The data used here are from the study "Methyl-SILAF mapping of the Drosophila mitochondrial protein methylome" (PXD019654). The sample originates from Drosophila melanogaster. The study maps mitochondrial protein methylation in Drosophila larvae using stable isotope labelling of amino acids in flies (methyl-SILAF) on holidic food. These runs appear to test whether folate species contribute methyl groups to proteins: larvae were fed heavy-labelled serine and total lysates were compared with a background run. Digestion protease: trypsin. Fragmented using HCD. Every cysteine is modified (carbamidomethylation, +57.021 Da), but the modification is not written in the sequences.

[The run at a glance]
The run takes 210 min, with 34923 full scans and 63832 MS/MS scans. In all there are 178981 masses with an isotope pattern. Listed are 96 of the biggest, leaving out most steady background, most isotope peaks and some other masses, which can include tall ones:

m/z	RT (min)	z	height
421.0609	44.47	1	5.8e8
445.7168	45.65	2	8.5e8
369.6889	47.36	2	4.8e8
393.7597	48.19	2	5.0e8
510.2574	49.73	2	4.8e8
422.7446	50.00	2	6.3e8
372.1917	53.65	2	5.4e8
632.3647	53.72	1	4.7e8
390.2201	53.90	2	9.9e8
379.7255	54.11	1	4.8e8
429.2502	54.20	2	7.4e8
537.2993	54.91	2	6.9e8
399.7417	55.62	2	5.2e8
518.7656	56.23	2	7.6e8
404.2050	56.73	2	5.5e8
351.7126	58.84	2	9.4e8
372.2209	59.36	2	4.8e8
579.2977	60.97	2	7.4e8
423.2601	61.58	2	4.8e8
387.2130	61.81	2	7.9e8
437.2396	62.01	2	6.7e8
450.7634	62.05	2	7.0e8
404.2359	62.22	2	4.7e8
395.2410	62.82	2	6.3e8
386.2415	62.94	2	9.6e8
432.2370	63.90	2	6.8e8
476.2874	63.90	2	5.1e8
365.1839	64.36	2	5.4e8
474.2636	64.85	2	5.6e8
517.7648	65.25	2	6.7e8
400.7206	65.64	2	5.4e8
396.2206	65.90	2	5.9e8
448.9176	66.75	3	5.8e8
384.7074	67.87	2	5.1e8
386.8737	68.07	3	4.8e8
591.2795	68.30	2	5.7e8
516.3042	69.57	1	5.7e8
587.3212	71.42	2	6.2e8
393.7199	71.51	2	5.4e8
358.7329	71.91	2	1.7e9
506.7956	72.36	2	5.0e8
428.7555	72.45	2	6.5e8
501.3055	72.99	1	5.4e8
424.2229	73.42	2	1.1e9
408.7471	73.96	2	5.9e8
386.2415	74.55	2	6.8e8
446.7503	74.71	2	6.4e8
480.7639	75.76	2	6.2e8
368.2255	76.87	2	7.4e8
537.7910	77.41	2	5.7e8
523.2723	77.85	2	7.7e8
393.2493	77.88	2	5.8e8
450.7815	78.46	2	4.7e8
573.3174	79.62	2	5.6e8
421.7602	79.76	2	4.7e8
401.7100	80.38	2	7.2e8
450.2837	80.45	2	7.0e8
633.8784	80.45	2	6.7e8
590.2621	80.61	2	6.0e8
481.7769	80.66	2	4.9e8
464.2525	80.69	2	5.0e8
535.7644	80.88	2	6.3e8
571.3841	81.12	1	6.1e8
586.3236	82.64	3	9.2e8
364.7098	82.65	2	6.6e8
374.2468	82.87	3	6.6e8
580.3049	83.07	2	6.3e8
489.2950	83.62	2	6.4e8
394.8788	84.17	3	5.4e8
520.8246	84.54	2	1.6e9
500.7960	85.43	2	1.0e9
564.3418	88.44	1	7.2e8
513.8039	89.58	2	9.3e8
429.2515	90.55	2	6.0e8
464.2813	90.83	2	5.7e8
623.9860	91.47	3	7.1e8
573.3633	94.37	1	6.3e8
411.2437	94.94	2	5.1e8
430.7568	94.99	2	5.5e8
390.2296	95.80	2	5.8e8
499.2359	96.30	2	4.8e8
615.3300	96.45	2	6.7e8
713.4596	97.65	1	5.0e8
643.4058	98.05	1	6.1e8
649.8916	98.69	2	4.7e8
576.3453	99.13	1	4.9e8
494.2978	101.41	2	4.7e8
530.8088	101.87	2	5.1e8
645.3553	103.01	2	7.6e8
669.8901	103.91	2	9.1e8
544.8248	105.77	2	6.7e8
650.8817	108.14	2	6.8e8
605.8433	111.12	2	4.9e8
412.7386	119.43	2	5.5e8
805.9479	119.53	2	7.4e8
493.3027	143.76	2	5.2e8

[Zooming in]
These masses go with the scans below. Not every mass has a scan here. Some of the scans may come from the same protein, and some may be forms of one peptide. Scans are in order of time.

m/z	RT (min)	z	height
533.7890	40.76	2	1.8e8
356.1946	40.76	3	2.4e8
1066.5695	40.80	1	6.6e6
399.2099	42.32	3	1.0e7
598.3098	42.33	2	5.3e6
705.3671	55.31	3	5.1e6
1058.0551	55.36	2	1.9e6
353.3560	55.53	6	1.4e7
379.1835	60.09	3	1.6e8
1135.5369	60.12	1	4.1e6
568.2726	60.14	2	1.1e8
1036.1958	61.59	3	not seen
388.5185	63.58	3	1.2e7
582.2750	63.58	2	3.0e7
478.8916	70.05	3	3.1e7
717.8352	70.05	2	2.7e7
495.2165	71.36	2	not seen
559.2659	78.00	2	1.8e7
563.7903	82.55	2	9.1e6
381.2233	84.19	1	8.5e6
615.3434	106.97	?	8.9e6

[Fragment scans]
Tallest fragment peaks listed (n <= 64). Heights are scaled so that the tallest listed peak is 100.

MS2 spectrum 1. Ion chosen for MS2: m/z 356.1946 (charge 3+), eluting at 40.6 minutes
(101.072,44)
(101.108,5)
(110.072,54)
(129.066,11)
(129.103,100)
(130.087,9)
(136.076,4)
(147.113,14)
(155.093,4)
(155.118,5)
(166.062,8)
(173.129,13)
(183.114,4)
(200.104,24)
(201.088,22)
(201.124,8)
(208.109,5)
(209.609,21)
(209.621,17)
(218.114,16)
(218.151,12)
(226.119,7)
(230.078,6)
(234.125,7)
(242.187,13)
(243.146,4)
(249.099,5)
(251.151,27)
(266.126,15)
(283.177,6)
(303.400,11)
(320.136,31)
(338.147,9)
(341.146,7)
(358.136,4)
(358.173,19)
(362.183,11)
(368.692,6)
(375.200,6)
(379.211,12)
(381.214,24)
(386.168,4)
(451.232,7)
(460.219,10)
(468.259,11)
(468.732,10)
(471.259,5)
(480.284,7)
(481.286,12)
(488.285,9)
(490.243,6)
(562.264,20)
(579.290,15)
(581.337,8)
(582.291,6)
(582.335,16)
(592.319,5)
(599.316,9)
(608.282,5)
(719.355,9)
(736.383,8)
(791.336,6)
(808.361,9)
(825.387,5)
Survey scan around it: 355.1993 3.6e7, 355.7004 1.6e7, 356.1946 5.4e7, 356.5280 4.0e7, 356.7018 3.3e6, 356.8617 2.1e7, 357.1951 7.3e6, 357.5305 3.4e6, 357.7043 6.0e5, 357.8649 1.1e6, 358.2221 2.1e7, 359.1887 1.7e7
Proposed peptides:
- LKNDQIHQA [firm]
Annotated peaks: y2 = 218.114 | y4 = 468.259 | y7 = 825.387 | b2 = 242.187 | b4 = 471.259 | b5 = 599.316 | y2-H2O = 200.104 | y2-NH3 = 201.088 | y3-NH3 = 338.147 | y4-NH3 = 451.232 | y4-NH3²⁺ = 226.119 | y5-NH3 = 579.290 | y7-NH3 = 808.361 | y8-NH3²⁺ = 468.732 | b5-NH3 = 582.291 | internal-NDQ = 358.136 | internal-KND = 358.173 | internal-QIH = 379.211 | imm(Q) = 101.072 | imm(K) = 101.108 | imm(H) = 110.072

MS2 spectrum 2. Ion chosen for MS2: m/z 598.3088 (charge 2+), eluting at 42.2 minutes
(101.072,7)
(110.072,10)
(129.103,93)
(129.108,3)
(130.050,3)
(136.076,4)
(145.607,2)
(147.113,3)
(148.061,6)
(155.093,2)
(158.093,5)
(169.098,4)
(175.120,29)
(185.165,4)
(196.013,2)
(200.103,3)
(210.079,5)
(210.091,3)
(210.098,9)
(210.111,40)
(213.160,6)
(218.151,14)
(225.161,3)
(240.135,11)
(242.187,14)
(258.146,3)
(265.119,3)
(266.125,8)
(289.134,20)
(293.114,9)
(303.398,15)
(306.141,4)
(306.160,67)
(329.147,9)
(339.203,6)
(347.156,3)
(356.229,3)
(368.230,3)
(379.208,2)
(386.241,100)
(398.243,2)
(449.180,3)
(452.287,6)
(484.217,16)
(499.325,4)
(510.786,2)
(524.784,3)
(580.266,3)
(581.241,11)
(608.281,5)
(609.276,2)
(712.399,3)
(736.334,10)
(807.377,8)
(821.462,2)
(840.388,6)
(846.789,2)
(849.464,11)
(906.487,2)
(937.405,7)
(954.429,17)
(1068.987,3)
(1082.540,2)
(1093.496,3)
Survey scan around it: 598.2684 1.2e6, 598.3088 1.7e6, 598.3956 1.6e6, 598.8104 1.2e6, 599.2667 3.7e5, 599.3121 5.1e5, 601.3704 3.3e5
Against scan 1, this peptide measures about 129.04 Da heavier. Recurring here: scan 1's b2. Moved by the same mass: scan 1's y2 to 347.156 (y3 here), y7 to 954.429 (y8 here).
Proposed peptides:
- LKNDQIHQAE [firm]
Annotated peaks: y1 = 148.061 | y3 = 347.156 | y4 = 484.217 | y7 = 840.388 | y8 = 954.429 | y9 = 1082.540 | b2 = 242.187 | b3 = 356.229 | b6 = 712.399 | b7 = 849.464 | b9²⁺ = 524.784 | y1-H2O = 130.050 | y3-H2O = 329.147 | y5-NH3 = 580.266 | y8-NH3 = 937.405 | b2-NH3 = 225.161 | b3-NH3 = 339.203 | a7 = 821.462 | imm(Q) = 101.072 | imm(H) = 110.072

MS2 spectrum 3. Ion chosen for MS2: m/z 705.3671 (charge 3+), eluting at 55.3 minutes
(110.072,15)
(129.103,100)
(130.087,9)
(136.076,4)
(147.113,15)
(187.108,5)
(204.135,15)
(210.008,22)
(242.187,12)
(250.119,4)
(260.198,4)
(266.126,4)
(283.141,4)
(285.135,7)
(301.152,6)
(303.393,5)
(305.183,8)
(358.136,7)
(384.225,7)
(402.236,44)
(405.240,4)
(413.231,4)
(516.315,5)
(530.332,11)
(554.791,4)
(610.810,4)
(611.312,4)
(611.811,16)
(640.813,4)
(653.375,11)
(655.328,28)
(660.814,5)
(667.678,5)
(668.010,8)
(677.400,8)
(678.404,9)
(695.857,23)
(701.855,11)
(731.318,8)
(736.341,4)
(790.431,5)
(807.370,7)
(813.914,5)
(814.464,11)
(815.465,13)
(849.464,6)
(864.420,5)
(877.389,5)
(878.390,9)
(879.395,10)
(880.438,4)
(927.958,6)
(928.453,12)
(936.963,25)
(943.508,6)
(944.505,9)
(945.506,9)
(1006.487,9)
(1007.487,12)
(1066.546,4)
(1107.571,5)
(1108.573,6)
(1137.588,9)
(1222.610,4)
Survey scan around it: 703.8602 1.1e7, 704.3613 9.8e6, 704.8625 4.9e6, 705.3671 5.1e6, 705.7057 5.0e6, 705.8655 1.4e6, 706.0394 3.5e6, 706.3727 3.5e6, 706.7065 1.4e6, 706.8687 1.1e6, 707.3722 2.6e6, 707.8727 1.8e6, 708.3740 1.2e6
Relative to scan 2, this peptide measures about 918.48 Da heavier. The peaks in common include that scan's b2 and b7. Moved by the same mass: that scan's y1 to 1066.546 (y8 here).
Proposed peptides:
- LKNDQIHQAEFHHQQIK [good]
Annotated peaks: y1 = 147.113 | y2 = 260.198 | y4 = 516.315 | y5 = 653.375 | y6 = 790.431 | y8 = 1066.546 | y9 = 1137.588 | y11²⁺ = 701.855 | y15²⁺ = 936.963 | y16³⁺ = 667.678 | b2 = 242.187 | b7 = 849.464 | b15²⁺ = 927.958 | y1-H2O = 129.103 | y1-NH3 = 130.087 | y13-NH3²⁺ = 813.914 | y15-NH3²⁺ = 928.453 | internal-NDQ = 358.136 | imm(H) = 110.072 | y16³⁺ iso1 = 668.010

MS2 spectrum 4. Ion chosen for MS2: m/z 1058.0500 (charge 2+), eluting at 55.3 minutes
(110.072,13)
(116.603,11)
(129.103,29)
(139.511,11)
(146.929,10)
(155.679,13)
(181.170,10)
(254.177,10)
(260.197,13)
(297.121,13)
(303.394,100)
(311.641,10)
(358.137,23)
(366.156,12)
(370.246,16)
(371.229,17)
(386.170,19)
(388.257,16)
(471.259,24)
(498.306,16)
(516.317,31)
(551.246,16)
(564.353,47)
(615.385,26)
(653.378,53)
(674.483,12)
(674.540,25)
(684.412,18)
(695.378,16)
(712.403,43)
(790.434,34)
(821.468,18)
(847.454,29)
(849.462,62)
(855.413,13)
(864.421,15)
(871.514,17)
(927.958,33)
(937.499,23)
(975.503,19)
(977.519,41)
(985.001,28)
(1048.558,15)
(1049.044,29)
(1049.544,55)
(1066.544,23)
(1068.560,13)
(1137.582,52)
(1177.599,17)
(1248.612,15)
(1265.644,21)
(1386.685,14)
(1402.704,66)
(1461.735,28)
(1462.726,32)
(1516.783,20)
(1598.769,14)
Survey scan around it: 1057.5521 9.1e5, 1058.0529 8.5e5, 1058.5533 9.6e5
Proposed peptides:
- LKNDQIHQAEFHHQQIK picked at isotope +1 [firm]
Annotated peaks: y2 = 260.197 | y3 = 388.257 | y4 = 516.317 | y5 = 653.378 | y6 = 790.434 | y7 = 937.499 | y8 = 1066.544 | y9 = 1137.582 | y10 = 1265.644 | y11 = 1402.704 | b4 = 471.259 | b6 = 712.403 | b7 = 849.462 | b8 = 977.519 | b9 = 1048.558 | b10 = 1177.599 | b12 = 1461.735 | b15²⁺ = 927.958 | y1-H2O = 129.103 | y3-H2O = 370.246 | y3-NH3 = 371.229 | y4-H2O = 498.306 | y10-NH3 = 1248.612 | b6-NH3 = 695.378 | b14-NH3²⁺ = 855.413 | b16-H2O²⁺ = 975.503 | a7 = 821.468 | precursor-NH3²⁺ = 1049.044 | internal-NDQ = 358.137 | imm(H) = 110.072 | precursor-NH3²⁺ iso1 = 1049.544 | b12 iso1 = 1462.726

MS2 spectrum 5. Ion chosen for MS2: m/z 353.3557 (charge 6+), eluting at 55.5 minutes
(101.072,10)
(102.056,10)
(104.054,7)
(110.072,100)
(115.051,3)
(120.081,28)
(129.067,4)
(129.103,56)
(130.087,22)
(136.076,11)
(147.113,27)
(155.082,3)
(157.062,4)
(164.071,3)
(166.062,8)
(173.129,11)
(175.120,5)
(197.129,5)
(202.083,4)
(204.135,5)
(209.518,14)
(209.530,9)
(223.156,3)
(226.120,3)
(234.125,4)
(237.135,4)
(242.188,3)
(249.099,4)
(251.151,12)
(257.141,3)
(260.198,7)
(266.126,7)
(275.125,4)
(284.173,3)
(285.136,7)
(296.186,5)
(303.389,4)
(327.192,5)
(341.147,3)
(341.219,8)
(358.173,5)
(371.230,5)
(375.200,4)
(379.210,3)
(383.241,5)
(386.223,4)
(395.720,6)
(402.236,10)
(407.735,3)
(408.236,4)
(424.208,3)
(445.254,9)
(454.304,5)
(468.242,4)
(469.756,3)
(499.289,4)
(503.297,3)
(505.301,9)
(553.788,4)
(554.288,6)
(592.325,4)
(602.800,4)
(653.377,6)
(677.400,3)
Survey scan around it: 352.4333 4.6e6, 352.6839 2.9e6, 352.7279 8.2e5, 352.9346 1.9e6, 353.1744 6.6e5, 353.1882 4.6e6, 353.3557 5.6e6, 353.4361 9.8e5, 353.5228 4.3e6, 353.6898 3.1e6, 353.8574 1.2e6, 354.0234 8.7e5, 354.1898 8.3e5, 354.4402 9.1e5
Proposed peptides:
- LKNDQIHQAEFHHQQIK picked at isotope +1 [fair]
Annotated peaks: y1 = 147.113 | y2 = 260.198 | y5 = 653.377 | y5²⁺ = 327.192 | y6²⁺ = 395.720 | y11³⁺ = 468.242 | b2 = 242.188 | y1-H2O = 129.103 | y1-NH3 = 130.087 | y3-NH3 = 371.230 | y4-NH3 = 499.289 | internal-KND = 358.173 | internal-QIH = 379.210 | imm(Q) = 101.072 | imm(E) = 102.056 | imm(H) = 110.072 | imm(F) = 120.081

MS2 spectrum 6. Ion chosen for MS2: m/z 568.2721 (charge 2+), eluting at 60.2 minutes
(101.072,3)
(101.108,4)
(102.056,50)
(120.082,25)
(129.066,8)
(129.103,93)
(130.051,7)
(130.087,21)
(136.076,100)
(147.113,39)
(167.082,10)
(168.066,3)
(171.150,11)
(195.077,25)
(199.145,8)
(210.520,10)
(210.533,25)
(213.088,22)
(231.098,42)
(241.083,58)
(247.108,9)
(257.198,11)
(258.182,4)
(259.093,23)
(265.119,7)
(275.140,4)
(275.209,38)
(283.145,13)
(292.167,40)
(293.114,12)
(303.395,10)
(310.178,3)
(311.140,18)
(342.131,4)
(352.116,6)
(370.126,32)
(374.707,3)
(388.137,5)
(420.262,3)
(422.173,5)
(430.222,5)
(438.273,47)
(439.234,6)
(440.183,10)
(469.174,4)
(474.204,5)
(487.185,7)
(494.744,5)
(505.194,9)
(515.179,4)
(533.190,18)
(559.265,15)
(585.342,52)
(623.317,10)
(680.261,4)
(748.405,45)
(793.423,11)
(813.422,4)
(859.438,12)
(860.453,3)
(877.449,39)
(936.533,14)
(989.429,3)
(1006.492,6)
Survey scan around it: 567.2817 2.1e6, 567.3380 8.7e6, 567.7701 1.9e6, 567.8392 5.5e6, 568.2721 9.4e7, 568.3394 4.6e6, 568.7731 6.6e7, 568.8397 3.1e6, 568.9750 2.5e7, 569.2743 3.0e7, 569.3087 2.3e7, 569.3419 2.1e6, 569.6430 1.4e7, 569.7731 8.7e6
Proposed peptides:
- EEEYFYKK [firm]
Annotated peaks: y1 = 147.113 | y2 = 275.209 | y3 = 438.273 | y4 = 585.342 | y5 = 748.405 | y5²⁺ = 374.707 | y6 = 877.449 | y7 = 1006.492 | b2 = 259.093 | b3 = 388.137 | b7 = 989.429 | y1-H2O = 129.103 | y1-NH3 = 130.087 | y2-H2O = 257.198 | y2-NH3 = 258.182 | y3-H2O = 420.262 | y6-H2O = 859.438 | y6-H2O²⁺ = 430.222 | y7-H2O²⁺ = 494.744 | b2-H2O = 241.083 | b3-H2O = 370.126 | b4-H2O = 533.190 | b5-H2O = 680.261 | a1 = 102.056 | a2 = 231.098 | precursor-H2O²⁺ = 559.265 | internal-EY-CO = 265.119 | internal-YF-CO = 283.145 | internal-YK = 292.167 | internal-EY = 293.114 | internal-YF = 311.140 | internal-EYF-H2O = 422.173 | internal-FYK = 439.234 | internal-EYF = 440.183 | internal-YFY = 474.204 | imm(K) = 101.108 | imm(F) = 120.082 | imm(Y) = 136.076

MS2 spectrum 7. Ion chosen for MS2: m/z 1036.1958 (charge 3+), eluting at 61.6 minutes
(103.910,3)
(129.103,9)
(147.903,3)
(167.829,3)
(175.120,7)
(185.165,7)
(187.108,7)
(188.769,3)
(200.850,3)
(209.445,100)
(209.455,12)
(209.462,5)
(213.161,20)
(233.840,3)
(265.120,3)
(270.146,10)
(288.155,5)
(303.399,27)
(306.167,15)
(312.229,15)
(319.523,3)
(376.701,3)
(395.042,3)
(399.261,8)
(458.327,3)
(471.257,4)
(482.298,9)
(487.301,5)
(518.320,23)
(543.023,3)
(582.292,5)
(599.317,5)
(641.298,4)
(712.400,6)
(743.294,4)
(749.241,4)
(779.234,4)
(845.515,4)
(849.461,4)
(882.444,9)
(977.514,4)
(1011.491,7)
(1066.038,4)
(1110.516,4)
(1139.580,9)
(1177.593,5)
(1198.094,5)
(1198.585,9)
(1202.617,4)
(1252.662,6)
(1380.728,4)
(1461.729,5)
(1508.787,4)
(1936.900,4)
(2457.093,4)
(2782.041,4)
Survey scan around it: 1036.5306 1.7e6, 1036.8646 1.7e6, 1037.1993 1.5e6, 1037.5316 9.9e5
Compared with scan 3, the neutral mass is about 992.49 Da heavier. The peaks in common include scan 3's b7. Shifted by that mass, divided by the ion's charge: that scan's y1 to 1139.580 (y9 here), y2 to 1252.662 (y10 here), y4 to 1508.787 (y12 here), y11²⁺ to 1198.094 (y19²⁺ here).
Proposed peptides:
- LKNDQIHQAEFHHQQIKEHEEAIQR [firm]
Annotated peaks: y1 = 175.120 | y4 = 487.301 | y7 = 882.444 | y8 = 1011.491 | y9 = 1139.580 | y10 = 1252.662 | y11 = 1380.728 | y12 = 1508.787 | y19²⁺ = 1198.094 | b4 = 471.257 | b5 = 599.317 | b6 = 712.400 | b7 = 849.461 | b8 = 977.514 | b10 = 1177.593 | b12 = 1461.729 | b5-NH3 = 582.292 | y19²⁺ iso1 = 1198.585

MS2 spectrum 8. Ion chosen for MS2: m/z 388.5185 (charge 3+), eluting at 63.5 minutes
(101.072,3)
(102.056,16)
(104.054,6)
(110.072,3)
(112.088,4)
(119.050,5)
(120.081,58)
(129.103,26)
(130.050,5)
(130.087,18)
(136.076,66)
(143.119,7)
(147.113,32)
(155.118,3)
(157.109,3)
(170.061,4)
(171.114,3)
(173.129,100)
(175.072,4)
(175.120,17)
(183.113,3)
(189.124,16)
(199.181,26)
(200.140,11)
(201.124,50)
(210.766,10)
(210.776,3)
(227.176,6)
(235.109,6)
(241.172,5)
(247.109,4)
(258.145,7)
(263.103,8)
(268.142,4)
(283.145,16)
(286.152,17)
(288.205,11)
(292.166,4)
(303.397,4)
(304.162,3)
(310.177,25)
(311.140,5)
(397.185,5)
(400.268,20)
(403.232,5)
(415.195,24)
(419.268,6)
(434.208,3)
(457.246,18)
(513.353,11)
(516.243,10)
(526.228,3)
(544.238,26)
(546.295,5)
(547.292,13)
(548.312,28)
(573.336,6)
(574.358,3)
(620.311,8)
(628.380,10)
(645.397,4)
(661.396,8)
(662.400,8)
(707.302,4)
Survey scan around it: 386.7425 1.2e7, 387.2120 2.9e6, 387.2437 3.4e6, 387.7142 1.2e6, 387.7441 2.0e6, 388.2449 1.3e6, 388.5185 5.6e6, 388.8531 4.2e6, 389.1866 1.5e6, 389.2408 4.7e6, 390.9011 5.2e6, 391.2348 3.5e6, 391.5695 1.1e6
Proposed peptides:
- REEEYFYK [firm]
Annotated peaks: y1 = 147.113 | y2 = 310.177 | y3 = 457.246 | y4 = 620.311 | b2 = 286.152 | b3 = 415.195 | b4 = 544.238 | b5 = 707.302 | y1-H2O = 129.103 | y1-NH3 = 130.087 | y2-H2O = 292.166 | b2-H2O = 268.142 | b3-H2O = 397.185 | b4-H2O = 526.228 | a4 = 516.243 | imm(E) = 102.056 | imm(R-NH3) = 112.088 | imm(F) = 120.081 | imm(Y) = 136.076

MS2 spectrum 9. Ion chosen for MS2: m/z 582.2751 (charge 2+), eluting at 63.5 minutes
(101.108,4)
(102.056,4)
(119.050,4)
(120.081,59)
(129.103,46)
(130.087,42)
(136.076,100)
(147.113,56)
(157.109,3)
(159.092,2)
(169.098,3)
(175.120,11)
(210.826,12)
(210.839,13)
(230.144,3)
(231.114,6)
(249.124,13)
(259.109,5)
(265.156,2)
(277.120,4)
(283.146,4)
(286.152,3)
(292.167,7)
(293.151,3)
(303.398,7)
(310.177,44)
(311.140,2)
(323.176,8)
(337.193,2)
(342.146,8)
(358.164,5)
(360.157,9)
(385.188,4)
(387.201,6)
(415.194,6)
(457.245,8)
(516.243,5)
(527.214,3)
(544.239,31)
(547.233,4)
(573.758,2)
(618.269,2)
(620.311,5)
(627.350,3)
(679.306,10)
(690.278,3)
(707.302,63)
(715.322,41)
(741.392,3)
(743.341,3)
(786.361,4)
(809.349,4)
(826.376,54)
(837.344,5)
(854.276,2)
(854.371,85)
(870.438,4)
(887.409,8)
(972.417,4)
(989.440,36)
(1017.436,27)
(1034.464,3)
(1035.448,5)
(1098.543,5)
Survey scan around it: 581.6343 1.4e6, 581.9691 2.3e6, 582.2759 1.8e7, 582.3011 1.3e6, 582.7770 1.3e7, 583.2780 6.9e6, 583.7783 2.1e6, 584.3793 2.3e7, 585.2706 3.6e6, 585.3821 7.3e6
The same neutral mass as scan 8, at another charge and at about the same time. The peaks in common include that scan's b2, b3, b4, b5, y1, y2, y3 and y4.
Proposed peptides:
- REEEYFYK [firm]
Annotated peaks: y1 = 147.113 | y2 = 310.177 | y3 = 457.245 | y4 = 620.311 | b2 = 286.152 | b3 = 415.194 | b4 = 544.239 | b5 = 707.302 | b6 = 854.371 | b7 = 1017.436 | y1-H2O = 129.103 | y1-NH3 = 130.087 | y2-H2O = 292.167 | y2-NH3 = 293.151 | b4-NH3 = 527.214 | b5-NH3 = 690.278 | b6-NH3 = 837.344 | a3 = 387.201 | a4 = 516.243 | a5 = 679.306 | a6 = 826.376 | a7 = 989.440 | precursor-NH3²⁺ = 573.758 | internal-YF-CO = 283.146 | internal-YF = 311.140 | imm(K) = 101.108 | imm(E) = 102.056 | imm(F) = 120.081 | imm(Y) = 136.076

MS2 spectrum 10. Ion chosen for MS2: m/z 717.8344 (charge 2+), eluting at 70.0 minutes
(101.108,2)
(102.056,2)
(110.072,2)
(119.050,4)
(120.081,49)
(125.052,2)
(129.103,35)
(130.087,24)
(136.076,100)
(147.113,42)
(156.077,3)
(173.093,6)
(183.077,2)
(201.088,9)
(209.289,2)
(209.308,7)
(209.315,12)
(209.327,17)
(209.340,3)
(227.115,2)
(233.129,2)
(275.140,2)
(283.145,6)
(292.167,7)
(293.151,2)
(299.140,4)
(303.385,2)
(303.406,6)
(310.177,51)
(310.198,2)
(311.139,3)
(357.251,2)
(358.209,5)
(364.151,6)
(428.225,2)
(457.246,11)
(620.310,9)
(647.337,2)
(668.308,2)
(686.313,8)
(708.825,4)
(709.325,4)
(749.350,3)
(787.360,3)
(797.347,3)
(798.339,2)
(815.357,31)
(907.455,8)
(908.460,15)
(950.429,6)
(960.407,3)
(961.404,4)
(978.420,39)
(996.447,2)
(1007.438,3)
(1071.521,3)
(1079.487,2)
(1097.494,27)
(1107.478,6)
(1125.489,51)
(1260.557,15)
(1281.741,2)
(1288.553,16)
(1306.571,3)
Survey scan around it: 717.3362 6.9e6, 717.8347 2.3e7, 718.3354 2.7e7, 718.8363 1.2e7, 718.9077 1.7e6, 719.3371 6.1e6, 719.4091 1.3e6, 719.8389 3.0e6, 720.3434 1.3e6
Against scan 9, this peptide measures about 271.12 Da heavier. The peaks in common include that scan's y1, y2, y3 and y4. Moved by the same mass: that scan's b3 to 686.313 (b6 here), b4 to 815.357 (b7 here), b5 to 978.420 (b8 here), b6 to 1125.489 (b9 here), b7 to 1288.553 (b10 here).
Proposed peptides:
- EAAREEEYFYK [firm]
Annotated peaks: y1 = 147.113 | y2 = 310.177 | y3 = 457.246 | y4 = 620.310 | y5 = 749.350 | y7 = 1007.438 | b2 = 201.088 | b4 = 428.225 | b6 = 686.313 | b7 = 815.357 | b8 = 978.420 | b9 = 1125.489 | b10 = 1288.553 | y1-H2O = 129.103 | y1-NH3 = 130.087 | y2-H2O = 292.167 | y2-NH3 = 293.151 | b2-H2O = 183.077 | b6-H2O = 668.308 | b7-H2O = 797.347 | b8-H2O = 960.407 | b9-H2O = 1107.478 | a1 = 102.056 | a2 = 173.093 | a7 = 787.360 | a8 = 950.429 | a9 = 1097.494 | a10 = 1260.557 | precursor-H2O²⁺ = 708.825 | precursor-NH3²⁺ = 709.325 | internal-YF-CO = 283.145 | internal-YF = 311.139 | imm(K) = 101.108 | imm(F) = 120.081 | imm(Y) = 136.076 | b8-H2O iso1 = 961.404

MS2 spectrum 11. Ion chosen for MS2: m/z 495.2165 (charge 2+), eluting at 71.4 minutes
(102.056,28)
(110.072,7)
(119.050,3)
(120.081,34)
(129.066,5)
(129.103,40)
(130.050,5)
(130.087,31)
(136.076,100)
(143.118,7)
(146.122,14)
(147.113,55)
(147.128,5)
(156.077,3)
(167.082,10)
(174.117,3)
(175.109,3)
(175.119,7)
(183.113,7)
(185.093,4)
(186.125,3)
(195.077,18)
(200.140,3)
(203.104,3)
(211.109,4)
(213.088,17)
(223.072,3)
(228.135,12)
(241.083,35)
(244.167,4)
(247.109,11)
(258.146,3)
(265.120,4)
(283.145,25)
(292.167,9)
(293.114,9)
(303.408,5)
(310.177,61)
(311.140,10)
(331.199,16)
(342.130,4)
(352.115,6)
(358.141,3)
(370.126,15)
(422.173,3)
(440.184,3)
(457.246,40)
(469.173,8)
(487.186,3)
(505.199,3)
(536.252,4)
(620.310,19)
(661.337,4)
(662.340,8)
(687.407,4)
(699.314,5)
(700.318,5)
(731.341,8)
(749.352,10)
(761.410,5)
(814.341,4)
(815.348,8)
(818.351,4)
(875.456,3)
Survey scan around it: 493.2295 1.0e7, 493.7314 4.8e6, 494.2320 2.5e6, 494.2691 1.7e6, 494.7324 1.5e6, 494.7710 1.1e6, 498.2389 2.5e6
Compared with scan 8, this peptide measures about 174.12 Da lighter. The peaks in common include that scan's y1, y2, y3 and y4. Shifted by that mass: scan 8's b3 to 241.083 (b2 here), b4 to 370.126 (b3 here).
Proposed peptides:
- EE(-18.01)EYFYK [tentative]
- E(-18.01)EEYFYK [speculative]
Annotated peaks (best match): y1 = 147.113 | y2 = 310.177 | y3 = 457.246 | y4 = 620.310 | y5 = 749.352 | b2 = 241.083 | b3 = 370.126 | y1-H2O = 129.103 | y1-NH3 = 130.087 | y2-H2O = 292.167 | y5-H2O = 731.341 | b2-H2O = 223.072 | b3-H2O = 352.115 | a1 = 102.056 | a2 = 213.088 | a3 = 342.130 | internal-EY-CO = 265.120 | internal-YF-CO = 283.145 | internal-EY = 293.114 | internal-YF = 311.140 | internal-EYF-H2O = 422.173 | internal-EYF = 440.184 | imm(F) = 120.081 | imm(Y) = 136.076

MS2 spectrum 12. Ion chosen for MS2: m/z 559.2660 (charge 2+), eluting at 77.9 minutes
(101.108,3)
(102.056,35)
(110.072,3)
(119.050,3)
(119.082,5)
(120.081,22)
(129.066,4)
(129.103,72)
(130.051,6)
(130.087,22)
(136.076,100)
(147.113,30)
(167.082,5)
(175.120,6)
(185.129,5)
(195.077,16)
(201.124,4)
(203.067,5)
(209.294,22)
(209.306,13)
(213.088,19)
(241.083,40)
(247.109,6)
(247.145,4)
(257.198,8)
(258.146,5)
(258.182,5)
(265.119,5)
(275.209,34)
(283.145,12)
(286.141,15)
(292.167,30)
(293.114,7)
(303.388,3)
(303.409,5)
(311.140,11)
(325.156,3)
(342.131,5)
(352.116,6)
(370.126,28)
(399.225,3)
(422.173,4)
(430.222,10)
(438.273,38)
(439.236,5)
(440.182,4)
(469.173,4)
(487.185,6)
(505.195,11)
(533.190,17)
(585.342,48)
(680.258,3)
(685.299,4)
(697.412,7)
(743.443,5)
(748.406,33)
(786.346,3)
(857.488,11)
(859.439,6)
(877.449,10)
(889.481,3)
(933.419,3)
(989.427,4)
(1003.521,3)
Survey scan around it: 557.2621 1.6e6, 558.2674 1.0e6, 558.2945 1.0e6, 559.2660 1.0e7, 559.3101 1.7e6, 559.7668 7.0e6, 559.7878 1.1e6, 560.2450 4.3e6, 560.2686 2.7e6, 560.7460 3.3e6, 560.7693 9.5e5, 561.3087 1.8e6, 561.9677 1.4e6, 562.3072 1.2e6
Proposed peptides:
- EE(-18.01)EYFYKK [tentative]
- E(-18.01)EEYFYKK [speculative]
- EEE(-18.01)YFYKK [speculative]
Annotated peaks (best match): y1 = 147.113 | y2 = 275.209 | y3 = 438.273 | y4 = 585.342 | y5 = 748.406 | y6 = 877.449 | b2 = 241.083 | b3 = 370.126 | b4 = 533.190 | b5 = 680.258 | y1-H2O = 129.103 | y1-NH3 = 130.087 | y2-H2O = 257.198 | y2-NH3 = 258.182 | y6-H2O = 859.439 | y6-H2O²⁺ = 430.222 | b3-H2O = 352.116 | a1 = 102.056 | a2 = 213.088 | a3 = 342.131 | a4 = 505.195 | internal-EY-CO = 265.119 | internal-YF-CO = 283.145 | internal-YK = 292.167 | internal-EY = 293.114 | internal-YF = 311.140 | internal-EYF-H2O = 422.173 | internal-FYK = 439.236 | internal-EYF = 440.182 | imm(K) = 101.108 | imm(F) = 120.081 | imm(Y) = 136.076

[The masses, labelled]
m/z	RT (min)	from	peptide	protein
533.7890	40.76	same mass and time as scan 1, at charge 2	LKNDQIHQA	ATP synthase F1 subunit epsilon (Q0E8X8)
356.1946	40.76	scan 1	LKNDQIHQA	ATP synthase F1 subunit epsilon (Q0E8X8)
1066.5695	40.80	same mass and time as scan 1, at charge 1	LKNDQIHQA	ATP synthase F1 subunit epsilon (Q0E8X8)
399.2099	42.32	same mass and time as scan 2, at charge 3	LKNDQIHQAE	ATP synthase F1 subunit epsilon (Q0E8X8)
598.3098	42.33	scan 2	LKNDQIHQAE	ATP synthase F1 subunit epsilon (Q0E8X8)
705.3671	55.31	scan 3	LKNDQIHQAEFHHQQIK	ATP synthase F1 subunit epsilon (Q0E8X8)
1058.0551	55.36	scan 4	LKNDQIHQAEFHHQQIK picked at isotope +1	ATP synthase F1 subunit epsilon (Q0E8X8)
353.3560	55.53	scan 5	LKNDQIHQAEFHHQQIK picked at isotope +1 (uncertain)	ATP synthase F1 subunit epsilon (Q0E8X8), if the peptide is right
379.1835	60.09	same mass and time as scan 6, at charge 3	EEEYFYKK	ATP synthase F1 subunit epsilon (Q0E8X8)
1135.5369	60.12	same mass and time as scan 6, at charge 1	EEEYFYKK	ATP synthase F1 subunit epsilon (Q0E8X8)
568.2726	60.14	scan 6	EEEYFYKK	ATP synthase F1 subunit epsilon (Q0E8X8)
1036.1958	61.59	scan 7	LKNDQIHQAEFHHQQIKEHEEAIQR	ATP synthase F1 subunit epsilon (Q0E8X8)
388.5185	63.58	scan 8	REEEYFYK	ATP synthase F1 subunit epsilon (Q0E8X8)
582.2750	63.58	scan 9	REEEYFYK	ATP synthase F1 subunit epsilon (Q0E8X8)
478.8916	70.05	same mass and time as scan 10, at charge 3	EAAREEEYFYK	ATP synthase F1 subunit epsilon (Q0E8X8)
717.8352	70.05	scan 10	EAAREEEYFYK	ATP synthase F1 subunit epsilon (Q0E8X8)
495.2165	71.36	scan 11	EE(-18.01)EYFYK (site uncertain)	ATP synthase F1 subunit epsilon (Q0E8X8)
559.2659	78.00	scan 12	EE(-18.01)EYFYKK (site uncertain)	ATP synthase F1 subunit epsilon (Q0E8X8)
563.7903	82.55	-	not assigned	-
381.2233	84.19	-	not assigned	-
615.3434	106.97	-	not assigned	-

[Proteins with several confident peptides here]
- Scans 1, 2, 3, 4, 6, 7, 8, 9, 10, 11 and 12: 8 peptides of ATP synthase F1 subunit epsilon (BcDNA:RE33866, Q0E8X8). These scans cover residues 54-65 and 73-97 of its 107 residues. Scan 5 may belong here too.